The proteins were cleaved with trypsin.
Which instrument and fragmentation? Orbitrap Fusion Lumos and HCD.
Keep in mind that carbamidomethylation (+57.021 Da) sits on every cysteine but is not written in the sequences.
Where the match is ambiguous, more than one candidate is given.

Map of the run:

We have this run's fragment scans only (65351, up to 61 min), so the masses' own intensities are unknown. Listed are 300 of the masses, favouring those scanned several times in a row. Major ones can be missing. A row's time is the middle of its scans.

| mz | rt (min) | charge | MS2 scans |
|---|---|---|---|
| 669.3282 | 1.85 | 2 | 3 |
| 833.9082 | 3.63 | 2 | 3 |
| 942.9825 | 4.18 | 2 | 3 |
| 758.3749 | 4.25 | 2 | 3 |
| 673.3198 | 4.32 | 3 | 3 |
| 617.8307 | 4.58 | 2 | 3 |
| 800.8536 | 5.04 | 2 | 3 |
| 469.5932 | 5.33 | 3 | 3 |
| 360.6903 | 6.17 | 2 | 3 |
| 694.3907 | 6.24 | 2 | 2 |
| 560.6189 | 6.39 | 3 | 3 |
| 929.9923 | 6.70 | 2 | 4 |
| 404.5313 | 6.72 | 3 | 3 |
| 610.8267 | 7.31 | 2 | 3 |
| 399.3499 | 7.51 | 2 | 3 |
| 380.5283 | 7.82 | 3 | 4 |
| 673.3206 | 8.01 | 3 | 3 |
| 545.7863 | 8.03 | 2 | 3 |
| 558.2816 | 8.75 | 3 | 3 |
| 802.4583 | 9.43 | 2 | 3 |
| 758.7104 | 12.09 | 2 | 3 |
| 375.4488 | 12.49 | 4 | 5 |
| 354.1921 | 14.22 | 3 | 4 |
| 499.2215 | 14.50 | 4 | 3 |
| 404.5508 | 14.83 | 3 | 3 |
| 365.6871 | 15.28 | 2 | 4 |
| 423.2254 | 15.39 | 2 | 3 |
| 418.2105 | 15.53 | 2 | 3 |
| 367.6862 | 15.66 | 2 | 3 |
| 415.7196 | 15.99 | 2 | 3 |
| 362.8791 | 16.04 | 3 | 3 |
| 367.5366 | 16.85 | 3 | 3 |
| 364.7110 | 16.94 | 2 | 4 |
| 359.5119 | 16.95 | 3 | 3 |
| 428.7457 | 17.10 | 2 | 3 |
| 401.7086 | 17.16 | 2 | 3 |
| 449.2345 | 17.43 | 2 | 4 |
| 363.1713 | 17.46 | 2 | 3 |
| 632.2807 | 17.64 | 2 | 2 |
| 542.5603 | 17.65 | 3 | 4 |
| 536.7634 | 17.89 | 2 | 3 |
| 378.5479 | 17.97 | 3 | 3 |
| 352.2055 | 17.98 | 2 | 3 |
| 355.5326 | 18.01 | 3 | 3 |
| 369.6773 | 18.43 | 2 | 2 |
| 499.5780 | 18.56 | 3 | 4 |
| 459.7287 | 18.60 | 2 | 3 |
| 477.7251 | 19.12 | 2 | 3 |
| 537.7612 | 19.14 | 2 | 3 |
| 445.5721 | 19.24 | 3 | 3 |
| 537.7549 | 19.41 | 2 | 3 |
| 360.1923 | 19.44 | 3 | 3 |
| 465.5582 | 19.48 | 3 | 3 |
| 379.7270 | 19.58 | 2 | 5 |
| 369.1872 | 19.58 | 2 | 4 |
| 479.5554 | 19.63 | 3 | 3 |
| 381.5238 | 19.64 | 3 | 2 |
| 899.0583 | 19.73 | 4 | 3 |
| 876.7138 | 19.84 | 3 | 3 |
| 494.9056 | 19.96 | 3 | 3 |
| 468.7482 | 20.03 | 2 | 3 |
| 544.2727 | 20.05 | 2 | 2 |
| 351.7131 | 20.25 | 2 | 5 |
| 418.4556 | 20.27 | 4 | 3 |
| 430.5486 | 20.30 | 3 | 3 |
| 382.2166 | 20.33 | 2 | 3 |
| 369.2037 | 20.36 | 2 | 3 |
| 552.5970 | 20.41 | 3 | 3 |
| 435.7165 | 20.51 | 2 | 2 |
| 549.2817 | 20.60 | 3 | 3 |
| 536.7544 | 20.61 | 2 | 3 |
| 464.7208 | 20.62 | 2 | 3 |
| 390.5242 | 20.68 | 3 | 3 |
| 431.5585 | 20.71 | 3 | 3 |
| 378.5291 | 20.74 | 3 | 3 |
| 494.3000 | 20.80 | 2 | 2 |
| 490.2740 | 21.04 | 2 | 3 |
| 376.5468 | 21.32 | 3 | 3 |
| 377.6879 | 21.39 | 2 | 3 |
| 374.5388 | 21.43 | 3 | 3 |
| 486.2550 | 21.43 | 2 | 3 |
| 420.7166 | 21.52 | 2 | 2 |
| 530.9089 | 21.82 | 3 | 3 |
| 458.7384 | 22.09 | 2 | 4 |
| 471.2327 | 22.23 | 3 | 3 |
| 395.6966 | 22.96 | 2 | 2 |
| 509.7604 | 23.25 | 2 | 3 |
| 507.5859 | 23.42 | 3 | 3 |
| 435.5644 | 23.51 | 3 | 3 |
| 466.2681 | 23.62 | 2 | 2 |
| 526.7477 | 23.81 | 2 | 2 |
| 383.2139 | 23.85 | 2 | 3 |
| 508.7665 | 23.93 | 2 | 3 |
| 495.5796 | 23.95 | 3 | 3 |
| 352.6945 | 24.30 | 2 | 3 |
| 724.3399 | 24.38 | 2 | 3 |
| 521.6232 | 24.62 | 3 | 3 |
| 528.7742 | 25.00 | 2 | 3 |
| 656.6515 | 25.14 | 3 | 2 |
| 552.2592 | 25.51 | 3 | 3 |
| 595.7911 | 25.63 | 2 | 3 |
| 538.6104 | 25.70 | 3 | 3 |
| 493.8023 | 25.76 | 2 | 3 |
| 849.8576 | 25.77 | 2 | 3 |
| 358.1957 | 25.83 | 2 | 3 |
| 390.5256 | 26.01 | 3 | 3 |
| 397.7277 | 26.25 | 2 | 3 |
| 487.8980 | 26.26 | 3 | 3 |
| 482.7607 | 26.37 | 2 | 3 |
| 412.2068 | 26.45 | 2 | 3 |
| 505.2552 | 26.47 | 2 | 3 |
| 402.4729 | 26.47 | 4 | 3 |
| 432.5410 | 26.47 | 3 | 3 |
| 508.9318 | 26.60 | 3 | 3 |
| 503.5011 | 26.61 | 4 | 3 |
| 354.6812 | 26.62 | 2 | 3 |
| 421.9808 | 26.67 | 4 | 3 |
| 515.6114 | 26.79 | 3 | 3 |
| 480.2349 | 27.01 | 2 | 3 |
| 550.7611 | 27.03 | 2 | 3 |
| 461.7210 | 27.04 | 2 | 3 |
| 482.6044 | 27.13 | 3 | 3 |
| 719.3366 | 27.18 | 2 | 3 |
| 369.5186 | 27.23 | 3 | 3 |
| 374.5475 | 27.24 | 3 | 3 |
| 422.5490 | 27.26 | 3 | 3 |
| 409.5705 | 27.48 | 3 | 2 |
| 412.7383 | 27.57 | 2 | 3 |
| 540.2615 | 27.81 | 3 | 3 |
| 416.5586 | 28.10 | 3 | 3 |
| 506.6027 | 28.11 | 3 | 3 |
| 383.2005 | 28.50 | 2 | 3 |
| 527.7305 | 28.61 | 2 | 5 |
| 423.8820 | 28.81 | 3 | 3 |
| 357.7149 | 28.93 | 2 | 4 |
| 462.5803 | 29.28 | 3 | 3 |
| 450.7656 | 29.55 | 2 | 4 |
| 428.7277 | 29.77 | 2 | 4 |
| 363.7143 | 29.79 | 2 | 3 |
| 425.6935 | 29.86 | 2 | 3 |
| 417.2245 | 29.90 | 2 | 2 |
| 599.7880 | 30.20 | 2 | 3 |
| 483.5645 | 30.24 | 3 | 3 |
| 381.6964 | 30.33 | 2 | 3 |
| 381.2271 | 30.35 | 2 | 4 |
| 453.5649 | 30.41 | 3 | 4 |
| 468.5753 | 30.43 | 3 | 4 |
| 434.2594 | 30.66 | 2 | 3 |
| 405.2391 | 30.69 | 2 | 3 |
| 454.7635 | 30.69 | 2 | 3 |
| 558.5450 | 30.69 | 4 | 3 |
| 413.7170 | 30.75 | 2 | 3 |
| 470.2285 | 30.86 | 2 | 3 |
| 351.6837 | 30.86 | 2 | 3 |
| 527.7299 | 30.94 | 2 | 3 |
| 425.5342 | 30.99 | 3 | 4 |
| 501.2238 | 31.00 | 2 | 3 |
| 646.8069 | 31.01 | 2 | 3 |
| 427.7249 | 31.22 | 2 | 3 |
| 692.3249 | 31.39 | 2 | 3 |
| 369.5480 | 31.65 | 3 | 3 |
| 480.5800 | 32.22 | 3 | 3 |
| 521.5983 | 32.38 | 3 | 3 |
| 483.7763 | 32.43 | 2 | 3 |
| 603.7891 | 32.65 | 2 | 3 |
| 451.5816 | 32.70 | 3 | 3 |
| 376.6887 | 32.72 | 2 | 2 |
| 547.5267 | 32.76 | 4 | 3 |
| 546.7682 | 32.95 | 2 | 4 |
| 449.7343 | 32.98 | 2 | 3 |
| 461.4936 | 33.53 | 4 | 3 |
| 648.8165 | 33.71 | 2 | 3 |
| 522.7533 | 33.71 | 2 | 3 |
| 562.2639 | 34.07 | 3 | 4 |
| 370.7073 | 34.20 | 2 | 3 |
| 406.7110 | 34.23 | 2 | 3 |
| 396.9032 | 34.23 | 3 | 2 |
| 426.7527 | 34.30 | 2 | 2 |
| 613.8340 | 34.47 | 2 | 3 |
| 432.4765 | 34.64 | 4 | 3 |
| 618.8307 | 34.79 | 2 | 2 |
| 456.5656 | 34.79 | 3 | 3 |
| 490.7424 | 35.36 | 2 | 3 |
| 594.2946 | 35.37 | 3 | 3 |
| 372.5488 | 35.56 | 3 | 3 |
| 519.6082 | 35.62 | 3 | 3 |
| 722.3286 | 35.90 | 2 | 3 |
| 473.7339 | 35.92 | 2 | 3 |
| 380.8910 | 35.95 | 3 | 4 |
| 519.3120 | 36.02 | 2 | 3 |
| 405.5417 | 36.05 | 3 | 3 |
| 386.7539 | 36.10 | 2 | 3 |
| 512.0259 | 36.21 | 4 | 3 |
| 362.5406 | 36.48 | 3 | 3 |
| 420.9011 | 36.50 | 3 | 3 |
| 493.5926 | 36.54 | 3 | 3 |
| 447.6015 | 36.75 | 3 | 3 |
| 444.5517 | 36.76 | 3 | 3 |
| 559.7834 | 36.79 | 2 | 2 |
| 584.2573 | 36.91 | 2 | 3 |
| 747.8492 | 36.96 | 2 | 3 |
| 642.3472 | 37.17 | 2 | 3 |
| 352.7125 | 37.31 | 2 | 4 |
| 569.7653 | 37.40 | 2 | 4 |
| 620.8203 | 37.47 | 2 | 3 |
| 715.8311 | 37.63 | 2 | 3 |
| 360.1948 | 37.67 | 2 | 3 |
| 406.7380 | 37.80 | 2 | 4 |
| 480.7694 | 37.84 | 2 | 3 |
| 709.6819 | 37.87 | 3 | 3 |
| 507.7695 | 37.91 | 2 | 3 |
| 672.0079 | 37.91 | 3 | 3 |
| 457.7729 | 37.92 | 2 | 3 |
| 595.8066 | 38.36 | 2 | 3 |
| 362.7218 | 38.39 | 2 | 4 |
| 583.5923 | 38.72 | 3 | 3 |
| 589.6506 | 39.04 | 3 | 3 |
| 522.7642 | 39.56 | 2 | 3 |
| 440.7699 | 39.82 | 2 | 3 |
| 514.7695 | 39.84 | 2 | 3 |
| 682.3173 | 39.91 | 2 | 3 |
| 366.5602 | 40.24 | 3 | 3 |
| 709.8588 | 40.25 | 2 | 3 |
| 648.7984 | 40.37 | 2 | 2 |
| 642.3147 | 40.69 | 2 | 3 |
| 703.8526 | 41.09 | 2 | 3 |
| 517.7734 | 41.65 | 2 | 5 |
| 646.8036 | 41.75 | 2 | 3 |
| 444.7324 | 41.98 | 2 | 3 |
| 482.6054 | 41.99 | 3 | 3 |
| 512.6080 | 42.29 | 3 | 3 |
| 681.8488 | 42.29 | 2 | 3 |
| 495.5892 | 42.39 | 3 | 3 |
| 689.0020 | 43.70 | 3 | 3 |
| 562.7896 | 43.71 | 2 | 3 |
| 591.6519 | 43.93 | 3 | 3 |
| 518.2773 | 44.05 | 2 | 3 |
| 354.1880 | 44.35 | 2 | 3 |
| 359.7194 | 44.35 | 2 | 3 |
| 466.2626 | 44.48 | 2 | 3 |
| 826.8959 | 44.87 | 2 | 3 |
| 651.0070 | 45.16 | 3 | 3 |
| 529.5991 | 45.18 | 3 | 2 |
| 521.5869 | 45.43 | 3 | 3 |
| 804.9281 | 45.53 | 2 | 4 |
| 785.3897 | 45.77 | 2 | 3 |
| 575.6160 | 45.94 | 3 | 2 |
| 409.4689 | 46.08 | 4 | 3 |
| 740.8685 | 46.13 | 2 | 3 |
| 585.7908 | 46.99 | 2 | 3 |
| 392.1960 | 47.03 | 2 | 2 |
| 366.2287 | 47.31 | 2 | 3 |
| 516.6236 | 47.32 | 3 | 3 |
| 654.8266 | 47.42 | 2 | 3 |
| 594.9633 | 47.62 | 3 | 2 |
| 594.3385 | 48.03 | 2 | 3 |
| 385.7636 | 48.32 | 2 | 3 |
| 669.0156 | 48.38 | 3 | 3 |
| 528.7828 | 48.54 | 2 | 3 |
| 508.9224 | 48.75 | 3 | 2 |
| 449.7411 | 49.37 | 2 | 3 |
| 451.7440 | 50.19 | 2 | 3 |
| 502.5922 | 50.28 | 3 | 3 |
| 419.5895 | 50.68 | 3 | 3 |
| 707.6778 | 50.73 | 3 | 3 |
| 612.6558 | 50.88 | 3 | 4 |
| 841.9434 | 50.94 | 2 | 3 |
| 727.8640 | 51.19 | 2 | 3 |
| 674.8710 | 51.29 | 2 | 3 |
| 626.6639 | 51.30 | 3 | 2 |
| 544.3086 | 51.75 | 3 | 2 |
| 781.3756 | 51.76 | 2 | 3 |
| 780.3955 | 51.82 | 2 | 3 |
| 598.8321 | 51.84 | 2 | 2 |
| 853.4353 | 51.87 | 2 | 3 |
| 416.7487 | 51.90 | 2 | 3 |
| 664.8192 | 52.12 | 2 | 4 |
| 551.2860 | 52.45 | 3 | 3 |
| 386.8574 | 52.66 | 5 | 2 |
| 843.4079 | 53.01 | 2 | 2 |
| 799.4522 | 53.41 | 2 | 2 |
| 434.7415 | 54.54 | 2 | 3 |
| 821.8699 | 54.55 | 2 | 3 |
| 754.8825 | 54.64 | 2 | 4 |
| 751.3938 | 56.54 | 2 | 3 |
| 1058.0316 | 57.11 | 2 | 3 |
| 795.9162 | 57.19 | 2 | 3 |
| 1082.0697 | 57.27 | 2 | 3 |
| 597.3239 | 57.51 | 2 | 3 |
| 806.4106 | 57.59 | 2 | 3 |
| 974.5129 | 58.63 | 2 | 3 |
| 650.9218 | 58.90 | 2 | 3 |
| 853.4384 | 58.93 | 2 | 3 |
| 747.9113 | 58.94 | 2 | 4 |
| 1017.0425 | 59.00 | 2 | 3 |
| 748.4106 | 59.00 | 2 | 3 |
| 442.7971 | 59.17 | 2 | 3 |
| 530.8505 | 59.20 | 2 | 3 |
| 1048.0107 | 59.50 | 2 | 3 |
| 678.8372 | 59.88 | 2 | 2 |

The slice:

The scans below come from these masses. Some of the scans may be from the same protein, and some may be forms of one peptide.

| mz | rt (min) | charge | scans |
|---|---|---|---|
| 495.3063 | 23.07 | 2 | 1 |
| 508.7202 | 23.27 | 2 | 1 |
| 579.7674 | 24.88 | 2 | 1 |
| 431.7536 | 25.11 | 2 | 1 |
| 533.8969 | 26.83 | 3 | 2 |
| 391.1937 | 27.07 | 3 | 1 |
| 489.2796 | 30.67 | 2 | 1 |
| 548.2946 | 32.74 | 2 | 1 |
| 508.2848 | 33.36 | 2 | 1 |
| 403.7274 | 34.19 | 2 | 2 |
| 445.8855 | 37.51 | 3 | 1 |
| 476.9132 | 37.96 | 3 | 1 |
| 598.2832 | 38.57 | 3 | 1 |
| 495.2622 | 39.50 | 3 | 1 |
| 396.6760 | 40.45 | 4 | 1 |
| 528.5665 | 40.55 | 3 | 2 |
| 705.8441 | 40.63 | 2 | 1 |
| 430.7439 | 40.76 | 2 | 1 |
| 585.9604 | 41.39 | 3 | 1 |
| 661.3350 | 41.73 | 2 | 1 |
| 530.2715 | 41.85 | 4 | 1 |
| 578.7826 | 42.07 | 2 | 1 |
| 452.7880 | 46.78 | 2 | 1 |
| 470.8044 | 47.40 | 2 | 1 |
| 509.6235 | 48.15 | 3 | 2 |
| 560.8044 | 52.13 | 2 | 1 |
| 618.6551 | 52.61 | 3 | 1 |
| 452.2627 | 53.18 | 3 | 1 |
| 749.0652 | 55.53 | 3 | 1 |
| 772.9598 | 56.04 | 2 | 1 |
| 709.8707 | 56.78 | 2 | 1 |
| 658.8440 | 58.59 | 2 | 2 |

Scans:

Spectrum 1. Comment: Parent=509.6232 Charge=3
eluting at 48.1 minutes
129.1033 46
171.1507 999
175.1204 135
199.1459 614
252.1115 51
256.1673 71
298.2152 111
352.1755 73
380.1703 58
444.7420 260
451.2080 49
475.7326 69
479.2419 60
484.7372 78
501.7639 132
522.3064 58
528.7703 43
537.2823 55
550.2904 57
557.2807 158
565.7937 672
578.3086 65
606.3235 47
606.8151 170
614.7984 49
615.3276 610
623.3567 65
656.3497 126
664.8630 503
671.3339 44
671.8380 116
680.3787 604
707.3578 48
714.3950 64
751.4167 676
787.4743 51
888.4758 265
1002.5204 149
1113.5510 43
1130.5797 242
Peptide matches: {"VVVVGANHAGTSFIR": "near certain, 99%"}
Fragment annotation: a2 (171.1507), y1 (175.1204), b2 (199.1459), int. NH (252.1115), int. VVG (256.1673), b3 (298.2152), int. GANH (380.1703), y8²⁺ (444.7420), y9²⁺ (501.7639), y4 (522.3064), y10-NH3²⁺ (528.7703), y10²⁺ (537.2823), y11-NH3²⁺ (557.2807), y11²⁺ (565.7937), y12-NH3²⁺ (606.8151), y12²⁺ (615.3276), y5 (623.3567), y13-NH3²⁺ (656.3497), y13²⁺ (664.8630), y6 (680.3787), y14²⁺ (714.3950), y7 (751.4167), y8 (888.4758), y9 (1002.5204), y11-NH3 (1113.5510), y11 (1130.5797)

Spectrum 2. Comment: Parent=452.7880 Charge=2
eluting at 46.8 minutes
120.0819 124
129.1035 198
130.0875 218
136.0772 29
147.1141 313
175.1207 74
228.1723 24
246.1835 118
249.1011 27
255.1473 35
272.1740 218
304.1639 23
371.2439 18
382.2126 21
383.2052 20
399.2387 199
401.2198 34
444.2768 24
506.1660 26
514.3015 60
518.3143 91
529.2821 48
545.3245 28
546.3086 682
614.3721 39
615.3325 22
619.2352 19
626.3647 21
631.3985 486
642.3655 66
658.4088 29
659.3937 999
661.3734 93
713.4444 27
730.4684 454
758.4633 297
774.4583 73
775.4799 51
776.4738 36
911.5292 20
Peptide matches: {"RIEFLVK": "near certain, 98%"}
Fragment annotation: F immonium (120.0819), y1-H2O (129.1035), y1-NH3 (130.0875), y1 (147.1141), y2-H2O (228.1723), y2 (246.1835), a3 (371.2439), b3-NH3 (382.2126), b3 (399.2387), precursor-NH3²⁺ (444.2768), a4 (518.3143), b4-NH3 (529.2821), b4 (546.3086), a5 (631.3985), b5-NH3 (642.3655), b5 (659.3937), a6 (730.4684), b6 (758.4633)

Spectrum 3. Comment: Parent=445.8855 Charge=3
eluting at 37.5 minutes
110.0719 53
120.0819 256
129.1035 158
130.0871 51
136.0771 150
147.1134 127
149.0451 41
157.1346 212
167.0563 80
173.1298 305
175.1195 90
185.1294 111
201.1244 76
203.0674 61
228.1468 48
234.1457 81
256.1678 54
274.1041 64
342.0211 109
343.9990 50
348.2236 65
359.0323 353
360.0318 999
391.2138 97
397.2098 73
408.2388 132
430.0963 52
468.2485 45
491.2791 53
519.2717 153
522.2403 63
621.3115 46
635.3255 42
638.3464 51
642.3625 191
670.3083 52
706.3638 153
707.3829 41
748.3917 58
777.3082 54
Peptide matches: {"RAYQFSDAYSK": "near certain, 99%"}
Fragment annotation: F immonium (120.0819), y1-H2O (129.1035), y1-NH3 (130.0871), Y immonium (136.0771), y1 (147.1134), b2 (228.1468), y2 (234.1457), int. SDA (274.1041), b3 (391.2138), y3 (397.2098), y4 (468.2485), a4 (491.2791), b4 (519.2717), y6 (670.3083)

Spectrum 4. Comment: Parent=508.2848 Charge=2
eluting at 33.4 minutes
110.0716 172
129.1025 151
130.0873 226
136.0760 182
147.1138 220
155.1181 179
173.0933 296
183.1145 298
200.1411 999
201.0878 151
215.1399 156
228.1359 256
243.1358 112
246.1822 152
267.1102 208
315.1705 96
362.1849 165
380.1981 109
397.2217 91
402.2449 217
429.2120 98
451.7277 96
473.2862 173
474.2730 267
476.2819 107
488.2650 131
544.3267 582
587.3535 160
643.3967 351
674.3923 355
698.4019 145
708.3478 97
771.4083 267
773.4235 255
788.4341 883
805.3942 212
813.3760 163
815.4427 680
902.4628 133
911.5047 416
Peptide matches: {"NLNSLNNVK": "near certain, 99%"}
Fragment annotation: y1-H2O (129.1025), y1-NH3 (130.0873), y1 (147.1138), a2 (200.1411), b2 (228.1359), y2 (246.1822), int. LNS (315.1705), b4 (429.2120), y4 (474.2730), y5 (587.3535), y6 (674.3923), y7-NH3 (771.4083), y7 (788.4341)
Likely interfering peptide: AEGDVAALNR (2+), giving b2 (201.0878), y4 (473.2862), y5 (544.3267), y6 (643.3967), y8 (815.4427)

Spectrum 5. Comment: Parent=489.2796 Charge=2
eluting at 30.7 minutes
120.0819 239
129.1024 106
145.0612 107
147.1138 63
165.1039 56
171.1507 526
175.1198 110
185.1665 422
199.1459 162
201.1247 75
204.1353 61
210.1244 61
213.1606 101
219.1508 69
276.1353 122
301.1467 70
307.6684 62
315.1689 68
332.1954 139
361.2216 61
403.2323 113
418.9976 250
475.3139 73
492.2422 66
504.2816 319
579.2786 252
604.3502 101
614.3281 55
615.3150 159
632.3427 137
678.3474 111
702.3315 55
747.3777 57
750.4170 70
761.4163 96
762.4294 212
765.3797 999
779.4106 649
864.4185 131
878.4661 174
Peptide matches: {"VVFQTAQGK": "near certain, 99%"}
Fragment annotation: F immonium (120.0819), y1-H2O (129.1024), y1 (147.1138), a2 (171.1507), b2 (199.1459), y2 (204.1353), int. FQ (276.1353), y6-H2O²⁺ (307.6684), y3-NH3 (315.1689), y3 (332.1954), y4 (403.2323), y5 (504.2816), y6-H2O (614.3281), y6-NH3 (615.3150), y6 (632.3427), y7 (779.4106)

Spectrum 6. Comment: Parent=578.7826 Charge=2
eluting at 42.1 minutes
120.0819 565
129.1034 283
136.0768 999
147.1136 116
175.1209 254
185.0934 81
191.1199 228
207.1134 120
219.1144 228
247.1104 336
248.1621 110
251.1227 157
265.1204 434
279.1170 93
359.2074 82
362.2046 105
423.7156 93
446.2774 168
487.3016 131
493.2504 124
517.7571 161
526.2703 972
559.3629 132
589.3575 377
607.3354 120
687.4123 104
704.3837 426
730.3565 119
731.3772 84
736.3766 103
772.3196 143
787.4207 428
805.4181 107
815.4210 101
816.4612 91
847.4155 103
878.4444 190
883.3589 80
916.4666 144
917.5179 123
Peptide matches: {"MFFEN[+0.9840]KPSR": "likely, 75%"}
Fragment annotation: F immonium (120.0819), y1 (175.1209), a2 (251.1227), b2 (279.1170), y3 (359.2074), y4 (487.3016), y6 (731.3772), y7 (878.4444)

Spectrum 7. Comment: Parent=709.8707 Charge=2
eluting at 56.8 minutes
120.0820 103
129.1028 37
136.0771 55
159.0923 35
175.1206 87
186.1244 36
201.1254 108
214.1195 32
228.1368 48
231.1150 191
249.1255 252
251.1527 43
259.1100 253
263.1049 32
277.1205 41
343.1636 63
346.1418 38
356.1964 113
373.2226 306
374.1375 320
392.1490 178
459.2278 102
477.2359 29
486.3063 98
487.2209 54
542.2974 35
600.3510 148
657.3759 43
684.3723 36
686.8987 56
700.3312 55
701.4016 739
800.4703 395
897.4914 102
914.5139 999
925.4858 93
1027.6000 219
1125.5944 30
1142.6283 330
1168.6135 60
Peptide matches: {"EFDINVTNLPTR": "near certain, 99%"}
Fragment annotation: F immonium (120.0820), y1 (175.1206), int. NV-CO (186.1244), int. VT (201.1254), int. NV (214.1195), int. IN (228.1368), a2 (249.1255), b2-H2O (259.1100), int. FD (263.1049), b2 (277.1205), int. DIN (343.1636), y3-NH3 (356.1964), y3 (373.2226), b3-H2O (374.1375), b3 (392.1490), y4 (486.3063), b4-H2O (487.2209), y5 (600.3510), y6-NH3 (684.3723), b6-H2O (700.3312), y6 (701.4016), y7 (800.4703), y8-NH3 (897.4914), y8 (914.5139), y9 (1027.6000), y10-NH3 (1125.5944), y10 (1142.6283)

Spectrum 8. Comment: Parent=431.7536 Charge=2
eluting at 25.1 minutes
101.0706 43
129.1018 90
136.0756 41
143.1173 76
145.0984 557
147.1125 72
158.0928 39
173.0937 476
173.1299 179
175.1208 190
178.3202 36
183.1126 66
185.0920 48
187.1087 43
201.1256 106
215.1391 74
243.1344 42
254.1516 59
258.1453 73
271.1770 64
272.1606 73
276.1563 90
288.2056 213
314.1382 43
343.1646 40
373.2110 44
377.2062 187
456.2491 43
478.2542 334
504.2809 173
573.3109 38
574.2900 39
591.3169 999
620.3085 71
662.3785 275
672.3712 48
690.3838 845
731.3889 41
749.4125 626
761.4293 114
Peptide matches: {"ISAITTEK": "near certain, 99%"}
Fragment annotation: y1-H2O (129.1018), y1 (147.1125), a2 (173.1299), b2-H2O (183.1126), b2 (201.1256), b3-H2O (254.1516), y2-H2O (258.1453), b3 (272.1606), y2 (276.1563), int. SAIT (373.2110), y3 (377.2062), y4 (478.2542), y6 (662.3785), y7-H2O (731.3889), y7 (749.4125)

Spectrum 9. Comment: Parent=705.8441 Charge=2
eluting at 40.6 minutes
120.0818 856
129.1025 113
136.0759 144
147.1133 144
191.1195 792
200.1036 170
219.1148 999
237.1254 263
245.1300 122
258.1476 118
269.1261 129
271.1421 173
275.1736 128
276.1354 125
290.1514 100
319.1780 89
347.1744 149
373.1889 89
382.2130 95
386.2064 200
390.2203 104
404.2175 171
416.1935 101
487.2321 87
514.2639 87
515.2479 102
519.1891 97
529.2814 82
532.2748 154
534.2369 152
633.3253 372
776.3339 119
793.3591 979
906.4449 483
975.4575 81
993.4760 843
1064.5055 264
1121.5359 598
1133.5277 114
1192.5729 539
Peptide matches: {"FAAGASICTQEQK": "near certain, 99%"}
Fragment annotation: F immonium (120.0818), y1-H2O (129.1025), y1 (147.1133), a2 (191.1195), int. AAG (200.1036), b2 (219.1148), y2-NH3 (258.1476), int. AAGA (271.1421), y2 (275.1736), b3 (290.1514), a4 (319.1780), b4 (347.1744), y3-H2O (386.2064), y3 (404.2175), b6-H2O (487.2321), y4-H2O (514.2639), y4-NH3 (515.2479), int. CTQE (519.1891), y4 (532.2748), y5 (633.3253), y6-NH3 (776.3339), y6 (793.3591), y7 (906.4449), y8-H2O (975.4575), y8 (993.4760), y9 (1064.5055), y10 (1121.5359), y11 (1192.5729)

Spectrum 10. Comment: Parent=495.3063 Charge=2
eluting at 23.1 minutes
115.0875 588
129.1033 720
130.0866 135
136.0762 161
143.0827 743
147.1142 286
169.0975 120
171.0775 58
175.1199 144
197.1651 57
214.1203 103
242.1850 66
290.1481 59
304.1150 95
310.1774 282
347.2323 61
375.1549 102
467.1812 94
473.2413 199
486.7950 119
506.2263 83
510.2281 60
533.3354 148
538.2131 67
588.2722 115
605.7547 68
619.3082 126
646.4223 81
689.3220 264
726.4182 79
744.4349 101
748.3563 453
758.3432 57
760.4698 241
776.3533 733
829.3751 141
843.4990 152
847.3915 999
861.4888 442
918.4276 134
Peptide matches: {"KTNISVTVK": "near certain, 99%"}
Fragment annotation: y1-H2O (129.1033), y1-NH3 (130.0866), y1 (147.1142), y3 (347.2323), precursor-NH3²⁺ (486.7950), y5 (533.3354), y6 (646.4223), b7-H2O (726.4182), b7 (744.4349), y7 (760.4698), b8 (843.4990)
Likely interfering peptide: AAASTDYYK (2+), giving b2 (143.0827), b3 (214.1203), y2 (310.1774), y3 (473.2413), y4 (588.2722), y5 (689.3220), y6 (776.3533), y7 (847.3915), y8 (918.4276)

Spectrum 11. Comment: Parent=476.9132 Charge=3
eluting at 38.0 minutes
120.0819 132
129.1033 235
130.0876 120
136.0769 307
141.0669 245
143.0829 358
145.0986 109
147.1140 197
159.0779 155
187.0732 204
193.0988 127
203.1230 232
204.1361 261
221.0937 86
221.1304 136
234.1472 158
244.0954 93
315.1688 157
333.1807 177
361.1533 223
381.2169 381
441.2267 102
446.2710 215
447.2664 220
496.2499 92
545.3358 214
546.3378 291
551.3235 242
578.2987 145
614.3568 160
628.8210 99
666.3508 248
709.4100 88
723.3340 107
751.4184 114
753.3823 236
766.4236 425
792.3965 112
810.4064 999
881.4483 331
Peptide matches: {"ATTFQEHGPELAK": "very likely, 90%"}
Fragment annotation: F immonium (120.0819), y1-H2O (129.1033), y1-NH3 (130.0876), a2 (145.0986), y1 (147.1140), y9-NH3²⁺ (496.2499), y10²⁺ (578.2987), y6 (614.3568), y11²⁺ (628.8210), y7 (751.4184)
Likely interfering peptide: AAGSDGIFSK (2+), giving b2 (143.0829), y2 (234.1472), y3 (381.2169), y5 (551.3235), y6 (666.3508), y7 (753.3823), y8 (810.4064), y9 (881.4483)

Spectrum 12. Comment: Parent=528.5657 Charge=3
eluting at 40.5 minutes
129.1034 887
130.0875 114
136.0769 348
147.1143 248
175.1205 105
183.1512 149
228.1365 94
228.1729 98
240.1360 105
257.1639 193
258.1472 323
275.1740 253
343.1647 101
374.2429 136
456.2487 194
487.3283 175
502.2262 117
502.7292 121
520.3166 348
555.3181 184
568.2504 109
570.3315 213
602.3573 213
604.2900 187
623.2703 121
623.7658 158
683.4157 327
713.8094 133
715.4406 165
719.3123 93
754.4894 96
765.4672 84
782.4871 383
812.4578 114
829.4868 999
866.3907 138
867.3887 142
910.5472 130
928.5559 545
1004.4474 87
Peptide matches: {"GTYQMHFDHYER": "very likely, 90%"}
Fragment annotation: Y immonium (136.0769), y1 (175.1205), y7²⁺ (502.2262), y7²⁺+i (502.7292), y4 (604.2900), y9-NH3²⁺ (623.2703), y5 (719.3123), y6 (866.3907), y6+i (867.3887)
Likely interfering peptide: KVNIDLVQK (2+), giving y1 (147.1143), b2 (228.1729), y2 (275.1740), y3 (374.2429), y4 (487.3283), b5 (570.3315), y5 (602.3573), b6 (683.4157), y6 (715.4406), b7 (782.4871), y7 (829.4868), b8 (910.5472), y8 (928.5559)

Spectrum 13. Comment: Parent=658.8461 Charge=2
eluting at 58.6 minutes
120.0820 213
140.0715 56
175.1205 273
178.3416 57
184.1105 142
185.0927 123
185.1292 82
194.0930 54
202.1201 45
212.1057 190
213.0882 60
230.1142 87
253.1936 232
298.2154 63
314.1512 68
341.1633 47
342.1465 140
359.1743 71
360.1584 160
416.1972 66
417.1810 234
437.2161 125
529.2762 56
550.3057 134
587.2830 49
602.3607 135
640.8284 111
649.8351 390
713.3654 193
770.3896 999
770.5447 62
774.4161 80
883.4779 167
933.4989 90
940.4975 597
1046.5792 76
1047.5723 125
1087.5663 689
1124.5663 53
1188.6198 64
Peptide matches: {"QTFGLGYLFDR": "very likely, 90%"}
Fragment annotation: F immonium (120.0820), y1 (175.1205), a2 (202.1201), b2-H2O (212.1057), b2-NH3 (213.0882), b2 (230.1142), b3-H2O (359.1743), b3-NH3 (360.1584), b4-H2O (416.1972), b4-NH3 (417.1810), y3 (437.2161), b5-H2O (529.2762), y4 (550.3057), b6-NH3 (587.2830), precursor-H2O²⁺ (649.8351), y5 (713.3654), y6 (770.3896), y7 (883.4779), y8 (940.4975), y9 (1087.5663), b10-H2O (1124.5663), y10 (1188.6198)

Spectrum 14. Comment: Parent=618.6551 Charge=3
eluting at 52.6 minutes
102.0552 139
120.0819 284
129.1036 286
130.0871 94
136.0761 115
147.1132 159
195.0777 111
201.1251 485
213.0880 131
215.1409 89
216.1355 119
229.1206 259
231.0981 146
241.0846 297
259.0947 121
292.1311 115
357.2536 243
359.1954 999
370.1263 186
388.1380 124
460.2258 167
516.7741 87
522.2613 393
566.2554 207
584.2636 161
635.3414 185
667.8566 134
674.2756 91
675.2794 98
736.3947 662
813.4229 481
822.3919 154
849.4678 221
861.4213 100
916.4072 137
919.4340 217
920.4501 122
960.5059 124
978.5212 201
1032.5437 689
Peptide matches: {"VESGFSSKPSEFTNPLK": "very likely, 90%"}
Fragment annotation: E immonium (102.0552), F immonium (120.0819), y1-H2O (129.1036), y1-NH3 (130.0871), y1 (147.1132), a2 (201.1251), b2 (229.1206), int. SGF (292.1311), y3 (357.2536), b9²⁺ (460.2258), y9²⁺ (516.7741), y12²⁺ (667.8566), y15²⁺ (813.4229), b8 (822.3919), b9 (919.4340), y9 (1032.5437)
Likely interfering peptide: EEEITLYPDK (2+), giving b2 (259.0947), y3 (359.1954), b3 (388.1380), y4 (522.2613), y5 (635.3414), y6 (736.3947), y8 (978.5212)

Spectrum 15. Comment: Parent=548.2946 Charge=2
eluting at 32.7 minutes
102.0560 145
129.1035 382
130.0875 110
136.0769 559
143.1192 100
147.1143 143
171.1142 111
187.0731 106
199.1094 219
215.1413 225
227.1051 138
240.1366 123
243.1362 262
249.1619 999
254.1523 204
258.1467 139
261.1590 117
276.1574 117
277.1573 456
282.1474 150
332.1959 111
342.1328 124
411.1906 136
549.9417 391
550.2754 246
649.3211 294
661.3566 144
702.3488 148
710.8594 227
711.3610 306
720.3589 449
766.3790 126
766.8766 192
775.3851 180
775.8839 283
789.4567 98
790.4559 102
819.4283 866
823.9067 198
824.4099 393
Peptide matches: {"YIVATTDANK": "near certain, 99%"}
Fragment annotation: y1-H2O (129.1035), y1-NH3 (130.0875), Y immonium (136.0769), int. VA-CO (143.1192), y1 (147.1143), int. VA (171.1142), int. DA (187.0731), a2 (249.1619), y2 (261.1590), b2 (277.1573), y3 (332.1959), y6 (649.3211), y7-H2O (702.3488), y7 (720.3589), y8 (819.4283)

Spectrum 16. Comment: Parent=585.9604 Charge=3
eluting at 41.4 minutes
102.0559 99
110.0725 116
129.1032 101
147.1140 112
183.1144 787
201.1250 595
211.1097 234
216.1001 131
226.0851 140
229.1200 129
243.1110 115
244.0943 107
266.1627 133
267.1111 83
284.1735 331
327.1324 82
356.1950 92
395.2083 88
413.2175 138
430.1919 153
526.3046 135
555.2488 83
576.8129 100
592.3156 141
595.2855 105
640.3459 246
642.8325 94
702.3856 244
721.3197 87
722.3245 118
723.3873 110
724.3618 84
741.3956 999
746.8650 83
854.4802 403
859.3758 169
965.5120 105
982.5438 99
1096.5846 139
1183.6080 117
Peptide matches: {"EVENTSNQITNLEHK": "near certain, 99%"}
Fragment annotation: a1 (102.0559), H immonium (110.0725), y1-H2O (129.1032), y1 (147.1140), a2 (201.1250), b2-H2O (211.1097), int. NT (216.1001), int. EN-H2O (226.0851), b2 (229.1200), int. NQ (243.1110), int. EN (244.0943), y2-H2O (266.1627), int. EH (267.1111), y2 (284.1735), int. NQI (356.1950), y3-H2O (395.2083), y3 (413.2175), y4 (526.3046), b5-H2O (555.2488), y10²⁺ (592.3156), y5 (640.3459), y11²⁺ (642.8325), y6-H2O (723.3873), y6-NH3 (724.3618), y6 (741.3956), y7 (854.4802), y8-NH3 (965.5120), y8 (982.5438), y9 (1096.5846), y10 (1183.6080)

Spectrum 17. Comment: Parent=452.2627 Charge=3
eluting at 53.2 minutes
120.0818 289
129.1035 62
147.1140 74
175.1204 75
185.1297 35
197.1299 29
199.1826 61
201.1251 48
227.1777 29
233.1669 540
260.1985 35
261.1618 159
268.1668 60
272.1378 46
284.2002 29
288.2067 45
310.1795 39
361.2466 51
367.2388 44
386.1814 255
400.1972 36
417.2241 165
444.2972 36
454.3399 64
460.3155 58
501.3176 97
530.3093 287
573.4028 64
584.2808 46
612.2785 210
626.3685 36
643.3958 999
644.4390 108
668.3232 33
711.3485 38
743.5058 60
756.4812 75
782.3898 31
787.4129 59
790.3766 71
Peptide matches: {"DRNPEVALVTIK": "very likely, 90%"}
Fragment annotation: y1-H2O (129.1035), y1 (147.1140), y2 (260.1985), b2 (272.1378), int. VAL (284.2002), y3 (361.2466), b3 (386.1814), y4 (460.3155), y5 (573.4028), a5 (584.2808), b5 (612.2785), y6 (644.4390), b6 (711.3485), y7 (743.5058), b7 (782.3898)
Likely interfering peptide: KVLIIGGGDGGVLR (3+), giving y1 (175.1204), y2 (288.2067), y4 (444.2972), b4 (454.3399), y5 (501.3176), y9 (787.4129)

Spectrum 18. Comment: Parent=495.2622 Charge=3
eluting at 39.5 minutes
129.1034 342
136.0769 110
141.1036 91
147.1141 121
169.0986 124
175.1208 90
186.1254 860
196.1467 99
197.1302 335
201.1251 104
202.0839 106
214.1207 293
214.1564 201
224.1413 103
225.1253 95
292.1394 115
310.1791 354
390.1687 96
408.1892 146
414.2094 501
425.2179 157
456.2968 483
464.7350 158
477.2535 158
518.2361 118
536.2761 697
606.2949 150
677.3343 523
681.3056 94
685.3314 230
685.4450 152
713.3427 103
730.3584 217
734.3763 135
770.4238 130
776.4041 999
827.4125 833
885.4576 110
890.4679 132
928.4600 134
Peptide matches: {"QLNSLTPGHPEYK": "near certain, 99%"}
Fragment annotation: y1-H2O (129.1034), Y immonium (136.0769), y1 (147.1141), a2 (214.1564), b2-H2O (224.1413), b2-NH3 (225.1253), y2 (310.1791), int. PEY (390.1687), y7²⁺ (414.2094), b4-H2O (425.2179), y8²⁺ (464.7350), y4 (536.2761), int. PGHPEY (681.3056), y6 (730.3584), y7 (827.4125), y8 (928.4600)
Likely interfering peptide: NVVAECLGK (2+), giving b2 (214.1207), y4 (477.2535), y5 (606.2949), y6 (677.3343), y7 (776.4041)

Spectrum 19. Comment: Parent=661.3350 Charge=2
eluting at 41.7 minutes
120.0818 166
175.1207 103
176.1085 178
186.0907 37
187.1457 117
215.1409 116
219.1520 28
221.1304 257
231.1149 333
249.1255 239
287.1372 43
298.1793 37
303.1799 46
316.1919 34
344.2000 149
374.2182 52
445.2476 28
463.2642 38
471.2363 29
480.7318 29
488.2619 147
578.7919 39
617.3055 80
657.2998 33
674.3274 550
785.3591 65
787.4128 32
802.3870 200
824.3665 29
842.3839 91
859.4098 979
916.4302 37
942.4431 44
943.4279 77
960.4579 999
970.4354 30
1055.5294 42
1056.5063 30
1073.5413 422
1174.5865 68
Peptide matches: {"FTLTGQGENAQR": "near certain, 99%"}
Fragment annotation: F immonium (120.0818), y1 (175.1207), int. GQ (186.0907), int. TL-CO (187.1457), int. TL (215.1409), a2 (221.1304), b2-H2O (231.1149), b2 (249.1255), int. TGQ (287.1372), int. TLT-H2O (298.1793), y2 (303.1799), int. TLT (316.1919), b3-H2O (344.2000), y3 (374.2182), b4-H2O (445.2476), b4 (463.2642), y4-NH3 (471.2363), y9²⁺ (480.7318), y4 (488.2619), y11-H2O²⁺ (578.7919), y5 (617.3055), y6-NH3 (657.2998), y6 (674.3274), y7-NH3 (785.3591), y7 (802.3870), y8-NH3 (842.3839), y8 (859.4098), y9-H2O (942.4431), y9-NH3 (943.4279), y9 (960.4579), y10-H2O (1055.5294), y10-NH3 (1056.5063), y10 (1073.5413), y11 (1174.5865)

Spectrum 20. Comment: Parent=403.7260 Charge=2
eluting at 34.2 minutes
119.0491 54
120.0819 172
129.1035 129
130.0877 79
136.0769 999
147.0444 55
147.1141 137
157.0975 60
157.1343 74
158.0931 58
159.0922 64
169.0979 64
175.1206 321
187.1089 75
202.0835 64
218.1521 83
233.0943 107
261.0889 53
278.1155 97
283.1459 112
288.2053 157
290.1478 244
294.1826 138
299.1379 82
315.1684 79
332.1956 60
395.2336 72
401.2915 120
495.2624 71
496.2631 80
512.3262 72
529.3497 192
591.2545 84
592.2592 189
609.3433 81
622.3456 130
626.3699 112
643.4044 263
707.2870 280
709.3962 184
Peptide matches: {"PSNLTFK": "near certain, 99%"}
Fragment annotation: F immonium (120.0819), y1-H2O (129.1035), y1-NH3 (130.0877), y1 (147.1141), a2 (157.0975), y2 (294.1826), b3 (299.1379), int. SNL (315.1684), y3 (395.2336), b5-H2O (495.2624), y6 (709.3962)

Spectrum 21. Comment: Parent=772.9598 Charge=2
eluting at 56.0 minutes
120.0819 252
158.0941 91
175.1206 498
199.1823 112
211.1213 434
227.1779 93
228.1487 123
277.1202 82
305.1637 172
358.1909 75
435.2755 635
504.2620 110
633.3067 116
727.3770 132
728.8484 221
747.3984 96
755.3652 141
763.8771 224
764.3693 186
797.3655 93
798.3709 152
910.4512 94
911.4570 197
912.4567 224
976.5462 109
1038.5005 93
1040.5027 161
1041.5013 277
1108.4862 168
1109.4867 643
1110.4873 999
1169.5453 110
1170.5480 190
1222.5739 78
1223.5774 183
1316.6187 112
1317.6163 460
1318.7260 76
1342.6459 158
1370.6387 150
Peptide matches: {"ILAGTIEQTSGTILK": "toss-up, 60%"}
Fragment annotation: a2 (199.1823), b2 (227.1779), y9 (976.5462), y13 (1318.7260)

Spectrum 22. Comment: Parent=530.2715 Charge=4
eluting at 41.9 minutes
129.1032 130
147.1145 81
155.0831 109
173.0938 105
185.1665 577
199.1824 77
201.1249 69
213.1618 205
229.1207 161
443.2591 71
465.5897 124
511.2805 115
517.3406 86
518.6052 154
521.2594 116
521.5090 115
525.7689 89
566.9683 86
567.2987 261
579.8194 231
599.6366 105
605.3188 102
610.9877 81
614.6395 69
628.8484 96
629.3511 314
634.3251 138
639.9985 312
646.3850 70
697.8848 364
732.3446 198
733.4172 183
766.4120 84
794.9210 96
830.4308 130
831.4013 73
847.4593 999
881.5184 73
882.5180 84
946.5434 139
Peptide matches: {"EASNQGHHVCILTGRPWR": "very likely, 90%"}
Fragment annotation: a2 (173.0938), y7²⁺ (443.2591), y11³⁺ (465.5897), y12³⁺ (511.2805), precursor-H2O⁴⁺ (525.7689), y9²⁺ (579.8194), y15³⁺ (610.9877), y10²⁺ (629.3511), y16³⁺ (639.9985), y11²⁺ (697.8848), y12²⁺ (766.4120), y13²⁺ (794.9210)

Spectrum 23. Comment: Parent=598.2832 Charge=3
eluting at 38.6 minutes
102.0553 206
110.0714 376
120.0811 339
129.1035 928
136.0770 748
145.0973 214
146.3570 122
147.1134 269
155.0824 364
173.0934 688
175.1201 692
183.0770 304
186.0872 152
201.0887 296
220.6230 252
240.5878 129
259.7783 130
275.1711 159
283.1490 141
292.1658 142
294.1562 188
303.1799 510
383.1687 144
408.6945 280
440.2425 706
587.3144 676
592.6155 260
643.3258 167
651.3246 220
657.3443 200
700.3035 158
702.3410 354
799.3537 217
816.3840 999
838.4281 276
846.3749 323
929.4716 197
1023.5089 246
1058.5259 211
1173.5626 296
Peptide matches: {"EAEYKNEINDFHQR": "near certain, 99%"}
Fragment annotation: a1 (102.0553), H immonium (110.0714), F immonium (120.0811), Y immonium (136.0770), a2 (173.0934), y1 (175.1201), b2-H2O (183.0770), b2 (201.0887), y3²⁺ (220.6230), int. YK (292.1658), y4²⁺ (294.1562), y2 (303.1799), y6²⁺ (408.6945), y3 (440.2425), y4 (587.3144), precursor-NH3³⁺ (592.6155), y5 (702.3410), y6-NH3 (799.3537), y6 (816.3840), b7-H2O (846.3749), y7 (929.4716), y8 (1058.5259)

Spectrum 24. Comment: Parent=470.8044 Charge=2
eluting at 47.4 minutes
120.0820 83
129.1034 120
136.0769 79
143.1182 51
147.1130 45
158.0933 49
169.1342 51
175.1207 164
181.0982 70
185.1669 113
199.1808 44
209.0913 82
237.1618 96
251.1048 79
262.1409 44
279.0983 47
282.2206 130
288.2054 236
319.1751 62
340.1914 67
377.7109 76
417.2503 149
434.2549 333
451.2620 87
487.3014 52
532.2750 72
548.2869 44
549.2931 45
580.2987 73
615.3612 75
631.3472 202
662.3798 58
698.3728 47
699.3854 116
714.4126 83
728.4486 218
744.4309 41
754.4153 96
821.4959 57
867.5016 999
Peptide matches: {"VILQAQIR": "near certain, 99%"}
Fragment annotation: y1-NH3 (158.0933), y1 (175.1207), a2 (185.1669), y2 (288.2054), y4 (487.3014), y5 (615.3612), y6 (728.4486)

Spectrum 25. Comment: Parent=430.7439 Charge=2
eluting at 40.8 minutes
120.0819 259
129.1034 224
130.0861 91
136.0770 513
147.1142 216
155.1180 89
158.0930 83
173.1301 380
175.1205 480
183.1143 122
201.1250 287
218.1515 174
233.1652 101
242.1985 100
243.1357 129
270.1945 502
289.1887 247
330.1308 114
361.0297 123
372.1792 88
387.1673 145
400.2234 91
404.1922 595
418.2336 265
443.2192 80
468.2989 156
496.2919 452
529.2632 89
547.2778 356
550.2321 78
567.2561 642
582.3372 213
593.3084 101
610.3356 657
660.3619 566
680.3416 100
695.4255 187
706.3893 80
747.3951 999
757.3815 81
Peptide matches: {"LSLQ[+0.9840]EAAK": "near certain, 99%"}
Fragment annotation: y1-H2O (129.1034), y1-NH3 (130.0861), y1 (147.1142), a2 (173.1301), b2-H2O (183.1143), b2 (201.1250), y2 (218.1515), y3 (289.1887), int. Q[+0.9840]EA (330.1308), int. LQ[+0.9840]E (372.1792), y4-H2O (400.2234), y4 (418.2336), int. LQ[+0.9840]EA (443.2192), y5-H2O (529.2632), y5 (547.2778), y6 (660.3619), y7 (747.3951)

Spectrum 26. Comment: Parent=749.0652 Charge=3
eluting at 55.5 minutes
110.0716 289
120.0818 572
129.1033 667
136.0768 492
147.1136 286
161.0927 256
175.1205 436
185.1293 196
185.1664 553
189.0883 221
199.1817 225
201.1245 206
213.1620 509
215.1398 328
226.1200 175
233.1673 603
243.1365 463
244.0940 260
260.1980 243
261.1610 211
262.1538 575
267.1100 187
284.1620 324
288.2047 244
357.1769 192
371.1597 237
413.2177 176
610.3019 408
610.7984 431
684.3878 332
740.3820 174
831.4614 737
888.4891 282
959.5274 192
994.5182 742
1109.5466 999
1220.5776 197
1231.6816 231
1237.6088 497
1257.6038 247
Peptide matches: {"TSIELLEDKQEANDQLGTLK": "very likely, 90%"}
Fragment annotation: y1-H2O (129.1033), y1 (147.1136), a2 (161.0927), b2 (189.0883), y4-NH3²⁺ (201.1245), y2 (260.1980), b3-H2O (284.1620), y8 (888.4891), y9 (959.5274)

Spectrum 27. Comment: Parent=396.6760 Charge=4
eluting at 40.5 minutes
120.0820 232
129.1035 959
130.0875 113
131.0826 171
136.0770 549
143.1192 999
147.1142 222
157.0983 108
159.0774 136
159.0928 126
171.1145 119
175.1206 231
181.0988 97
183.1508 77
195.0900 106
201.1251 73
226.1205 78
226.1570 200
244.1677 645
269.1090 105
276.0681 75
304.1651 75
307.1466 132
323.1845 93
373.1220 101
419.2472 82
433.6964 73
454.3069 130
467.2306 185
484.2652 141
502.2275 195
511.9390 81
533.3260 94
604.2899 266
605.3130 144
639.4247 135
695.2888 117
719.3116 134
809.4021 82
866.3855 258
The same neutral mass as scan 12, in a different charge state and at about the same time. Shared peaks include that scan's y1, y4, y5, y6 and y7²⁺.
Peptide matches: {"GTYQMHFDHYER": "near certain, 99%"}
Fragment annotation: F immonium (120.0820), a2 (131.0826), Y immonium (136.0770), b2 (159.0774), y1 (175.1206), y2 (304.1651), y6²⁺ (433.6964), y3 (467.2306), y7²⁺ (502.2275), y4 (604.2899), y5 (719.3116), y6 (866.3855)

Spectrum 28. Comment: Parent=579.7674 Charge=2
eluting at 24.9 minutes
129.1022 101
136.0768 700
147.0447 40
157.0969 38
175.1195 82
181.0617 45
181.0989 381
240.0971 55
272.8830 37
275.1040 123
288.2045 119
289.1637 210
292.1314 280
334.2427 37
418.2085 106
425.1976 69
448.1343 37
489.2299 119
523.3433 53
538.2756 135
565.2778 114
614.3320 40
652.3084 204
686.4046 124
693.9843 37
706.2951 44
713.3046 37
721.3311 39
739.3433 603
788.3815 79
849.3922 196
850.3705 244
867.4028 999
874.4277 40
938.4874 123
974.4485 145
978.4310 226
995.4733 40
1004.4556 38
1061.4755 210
Peptide matches: {"YQQSSFEGGR": "near certain, 99%"}
Fragment annotation: Y immonium (136.0768), y1 (175.1195), b2-NH3 (275.1040), y3 (289.1637), b2 (292.1314), y4 (418.2085), y8-H2O²⁺ (425.1976), y9-H2O²⁺ (489.2299), y5 (565.2778), y6 (652.3084), y7-H2O (721.3311), y7 (739.3433), y8-H2O (849.3922), y8-NH3 (850.3705), y8 (867.4028), y9-NH3 (978.4310)
Likely interfering peptide: RPAVVYIGSAGKPHER (3+), giving b5 (523.3433), y4 (538.2756), b6 (686.4046), y9 (938.4874)

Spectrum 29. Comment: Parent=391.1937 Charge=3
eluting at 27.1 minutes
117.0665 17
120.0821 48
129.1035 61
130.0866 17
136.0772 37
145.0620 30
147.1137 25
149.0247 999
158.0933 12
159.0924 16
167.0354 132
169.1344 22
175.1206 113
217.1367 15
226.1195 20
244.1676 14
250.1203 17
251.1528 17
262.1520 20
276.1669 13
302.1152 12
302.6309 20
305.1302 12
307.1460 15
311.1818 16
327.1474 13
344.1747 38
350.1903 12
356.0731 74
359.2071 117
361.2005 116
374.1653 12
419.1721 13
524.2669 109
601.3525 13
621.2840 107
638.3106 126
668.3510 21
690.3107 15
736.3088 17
Peptide matches: {"M[+15.9949]FFENKPSR": "very likely, 90%"}
Fragment annotation: F immonium (120.0821), y1-NH3 (158.0933), y1 (175.1206), y2 (262.1520), y3 (359.2071), y5 (601.3525)

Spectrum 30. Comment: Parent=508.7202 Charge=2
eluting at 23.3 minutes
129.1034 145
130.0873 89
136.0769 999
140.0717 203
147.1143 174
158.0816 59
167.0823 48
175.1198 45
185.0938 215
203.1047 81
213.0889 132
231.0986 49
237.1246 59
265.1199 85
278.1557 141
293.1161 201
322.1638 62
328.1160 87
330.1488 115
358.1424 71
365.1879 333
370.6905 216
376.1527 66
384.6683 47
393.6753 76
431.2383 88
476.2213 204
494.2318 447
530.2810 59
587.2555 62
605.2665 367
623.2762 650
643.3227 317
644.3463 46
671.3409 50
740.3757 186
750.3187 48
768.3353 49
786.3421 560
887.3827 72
Peptide matches: {"ETYEESMK": "near certain, 99%"}
Fragment annotation: y1-H2O (129.1034), y1-NH3 (130.0873), Y immonium (136.0769), y1 (147.1143), a2 (203.1047), b2-H2O (213.0889), b2 (231.0986), int. TY-CO (237.1246), int. TY (265.1199), y2 (278.1557), int. YE (293.1161), y3 (365.1879), b3-H2O (376.1527), y6-H2O²⁺ (384.6683), y6²⁺ (393.6753), y4-H2O (476.2213), y4 (494.2318), y5-H2O (605.2665), y5 (623.2762), y6-H2O (768.3353), y6 (786.3421), y7 (887.3827)

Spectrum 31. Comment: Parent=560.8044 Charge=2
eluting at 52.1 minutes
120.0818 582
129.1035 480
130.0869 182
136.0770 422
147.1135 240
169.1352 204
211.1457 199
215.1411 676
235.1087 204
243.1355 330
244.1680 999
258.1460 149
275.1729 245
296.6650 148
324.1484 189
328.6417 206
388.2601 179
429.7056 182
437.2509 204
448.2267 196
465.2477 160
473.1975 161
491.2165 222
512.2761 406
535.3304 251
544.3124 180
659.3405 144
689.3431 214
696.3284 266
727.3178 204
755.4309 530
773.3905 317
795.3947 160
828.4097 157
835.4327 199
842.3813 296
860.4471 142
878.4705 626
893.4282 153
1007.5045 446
Peptide matches: {"IEEDVFIQK": "near certain, 99%"}
Fragment annotation: F immonium (120.0818), y1-H2O (129.1035), y1-NH3 (130.0869), y1 (147.1135), a2 (215.1411), b2 (243.1355), y2-NH3 (258.1460), y2 (275.1729), y3 (388.2601), int. EDVF (491.2165), y4 (535.3304), b7-H2O (828.4097), y7-H2O (860.4471), y7 (878.4705), y8 (1007.5045)

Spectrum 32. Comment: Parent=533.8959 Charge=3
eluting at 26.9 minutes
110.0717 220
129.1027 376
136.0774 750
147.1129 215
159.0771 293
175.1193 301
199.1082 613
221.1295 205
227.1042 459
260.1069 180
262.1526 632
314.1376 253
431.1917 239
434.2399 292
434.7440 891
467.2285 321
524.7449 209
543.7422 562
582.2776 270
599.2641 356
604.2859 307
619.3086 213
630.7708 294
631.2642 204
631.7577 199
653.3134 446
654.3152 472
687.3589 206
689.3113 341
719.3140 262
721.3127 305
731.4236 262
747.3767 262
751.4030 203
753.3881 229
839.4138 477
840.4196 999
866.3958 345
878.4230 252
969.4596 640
Against scan 12, the neutral mass is about 15.99 Da heavier. Shared peaks include scan 12's y1, y4, y5 and y6.
Peptide matches: {"GTYQM[+15.9949]HFDHYER": "near certain, 99%"}
Fragment annotation: H immonium (110.0717), Y immonium (136.0774), b2 (159.0771), y1 (175.1193), y3 (467.2285), y4 (604.2859), y9-H2O²⁺ (630.7708), y9-NH3²⁺ (631.2642), y5 (719.3140), y10²⁺ (721.3127), y6 (866.3958)

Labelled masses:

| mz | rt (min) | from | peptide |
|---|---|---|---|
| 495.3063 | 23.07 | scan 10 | KTNISVTVK |
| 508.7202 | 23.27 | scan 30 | ETYEESMK |
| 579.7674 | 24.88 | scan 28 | YQQSSFEGGR |
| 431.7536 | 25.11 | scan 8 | ISAITTEK |
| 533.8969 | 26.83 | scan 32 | GTYQM[+15.9949]HFDHYER |
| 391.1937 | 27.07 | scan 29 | M[+15.9949]FFENKPSR |
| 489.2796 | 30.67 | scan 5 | VVFQTAQGK |
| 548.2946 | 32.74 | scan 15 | YIVATTDANK |
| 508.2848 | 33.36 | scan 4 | NLNSLNNVK |
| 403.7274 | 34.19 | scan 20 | PSNLTFK |
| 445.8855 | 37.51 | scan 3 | RAYQFSDAYSK |
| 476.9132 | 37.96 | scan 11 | ATTFQEHGPELAK |
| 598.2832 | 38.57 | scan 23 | EAEYKNEINDFHQR |
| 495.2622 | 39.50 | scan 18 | QLNSLTPGHPEYK |
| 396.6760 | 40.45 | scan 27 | GTYQMHFDHYER |
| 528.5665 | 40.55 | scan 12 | GTYQMHFDHYER |
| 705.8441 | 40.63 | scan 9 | FAAGASICTQEQK |
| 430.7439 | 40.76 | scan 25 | LSLQ[+0.9840]EAAK |
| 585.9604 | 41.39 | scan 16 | EVENTSNQITNLEHK |
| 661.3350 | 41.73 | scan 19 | FTLTGQGENAQR |
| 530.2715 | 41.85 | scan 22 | EASNQGHHVCILTGRPWR |
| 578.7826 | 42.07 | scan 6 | MFFEN[+0.9840]KPSR (uncertain) |
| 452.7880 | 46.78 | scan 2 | RIEFLVK |
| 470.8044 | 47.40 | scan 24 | VILQAQIR |
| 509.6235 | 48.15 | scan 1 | VVVVGANHAGTSFIR |
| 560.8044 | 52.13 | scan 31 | IEEDVFIQK |
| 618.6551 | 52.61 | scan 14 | VESGFSSKPSEFTNPLK |
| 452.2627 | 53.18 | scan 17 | DRNPEVALVTIK |
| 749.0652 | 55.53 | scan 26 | TSIELLEDKQEANDQLGTLK |
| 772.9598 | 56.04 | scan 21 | ILAGTIEQTSGTILK (uncertain) |
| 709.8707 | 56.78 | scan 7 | EFDINVTNLPTR |
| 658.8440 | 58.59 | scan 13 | QTFGLGYLFDR |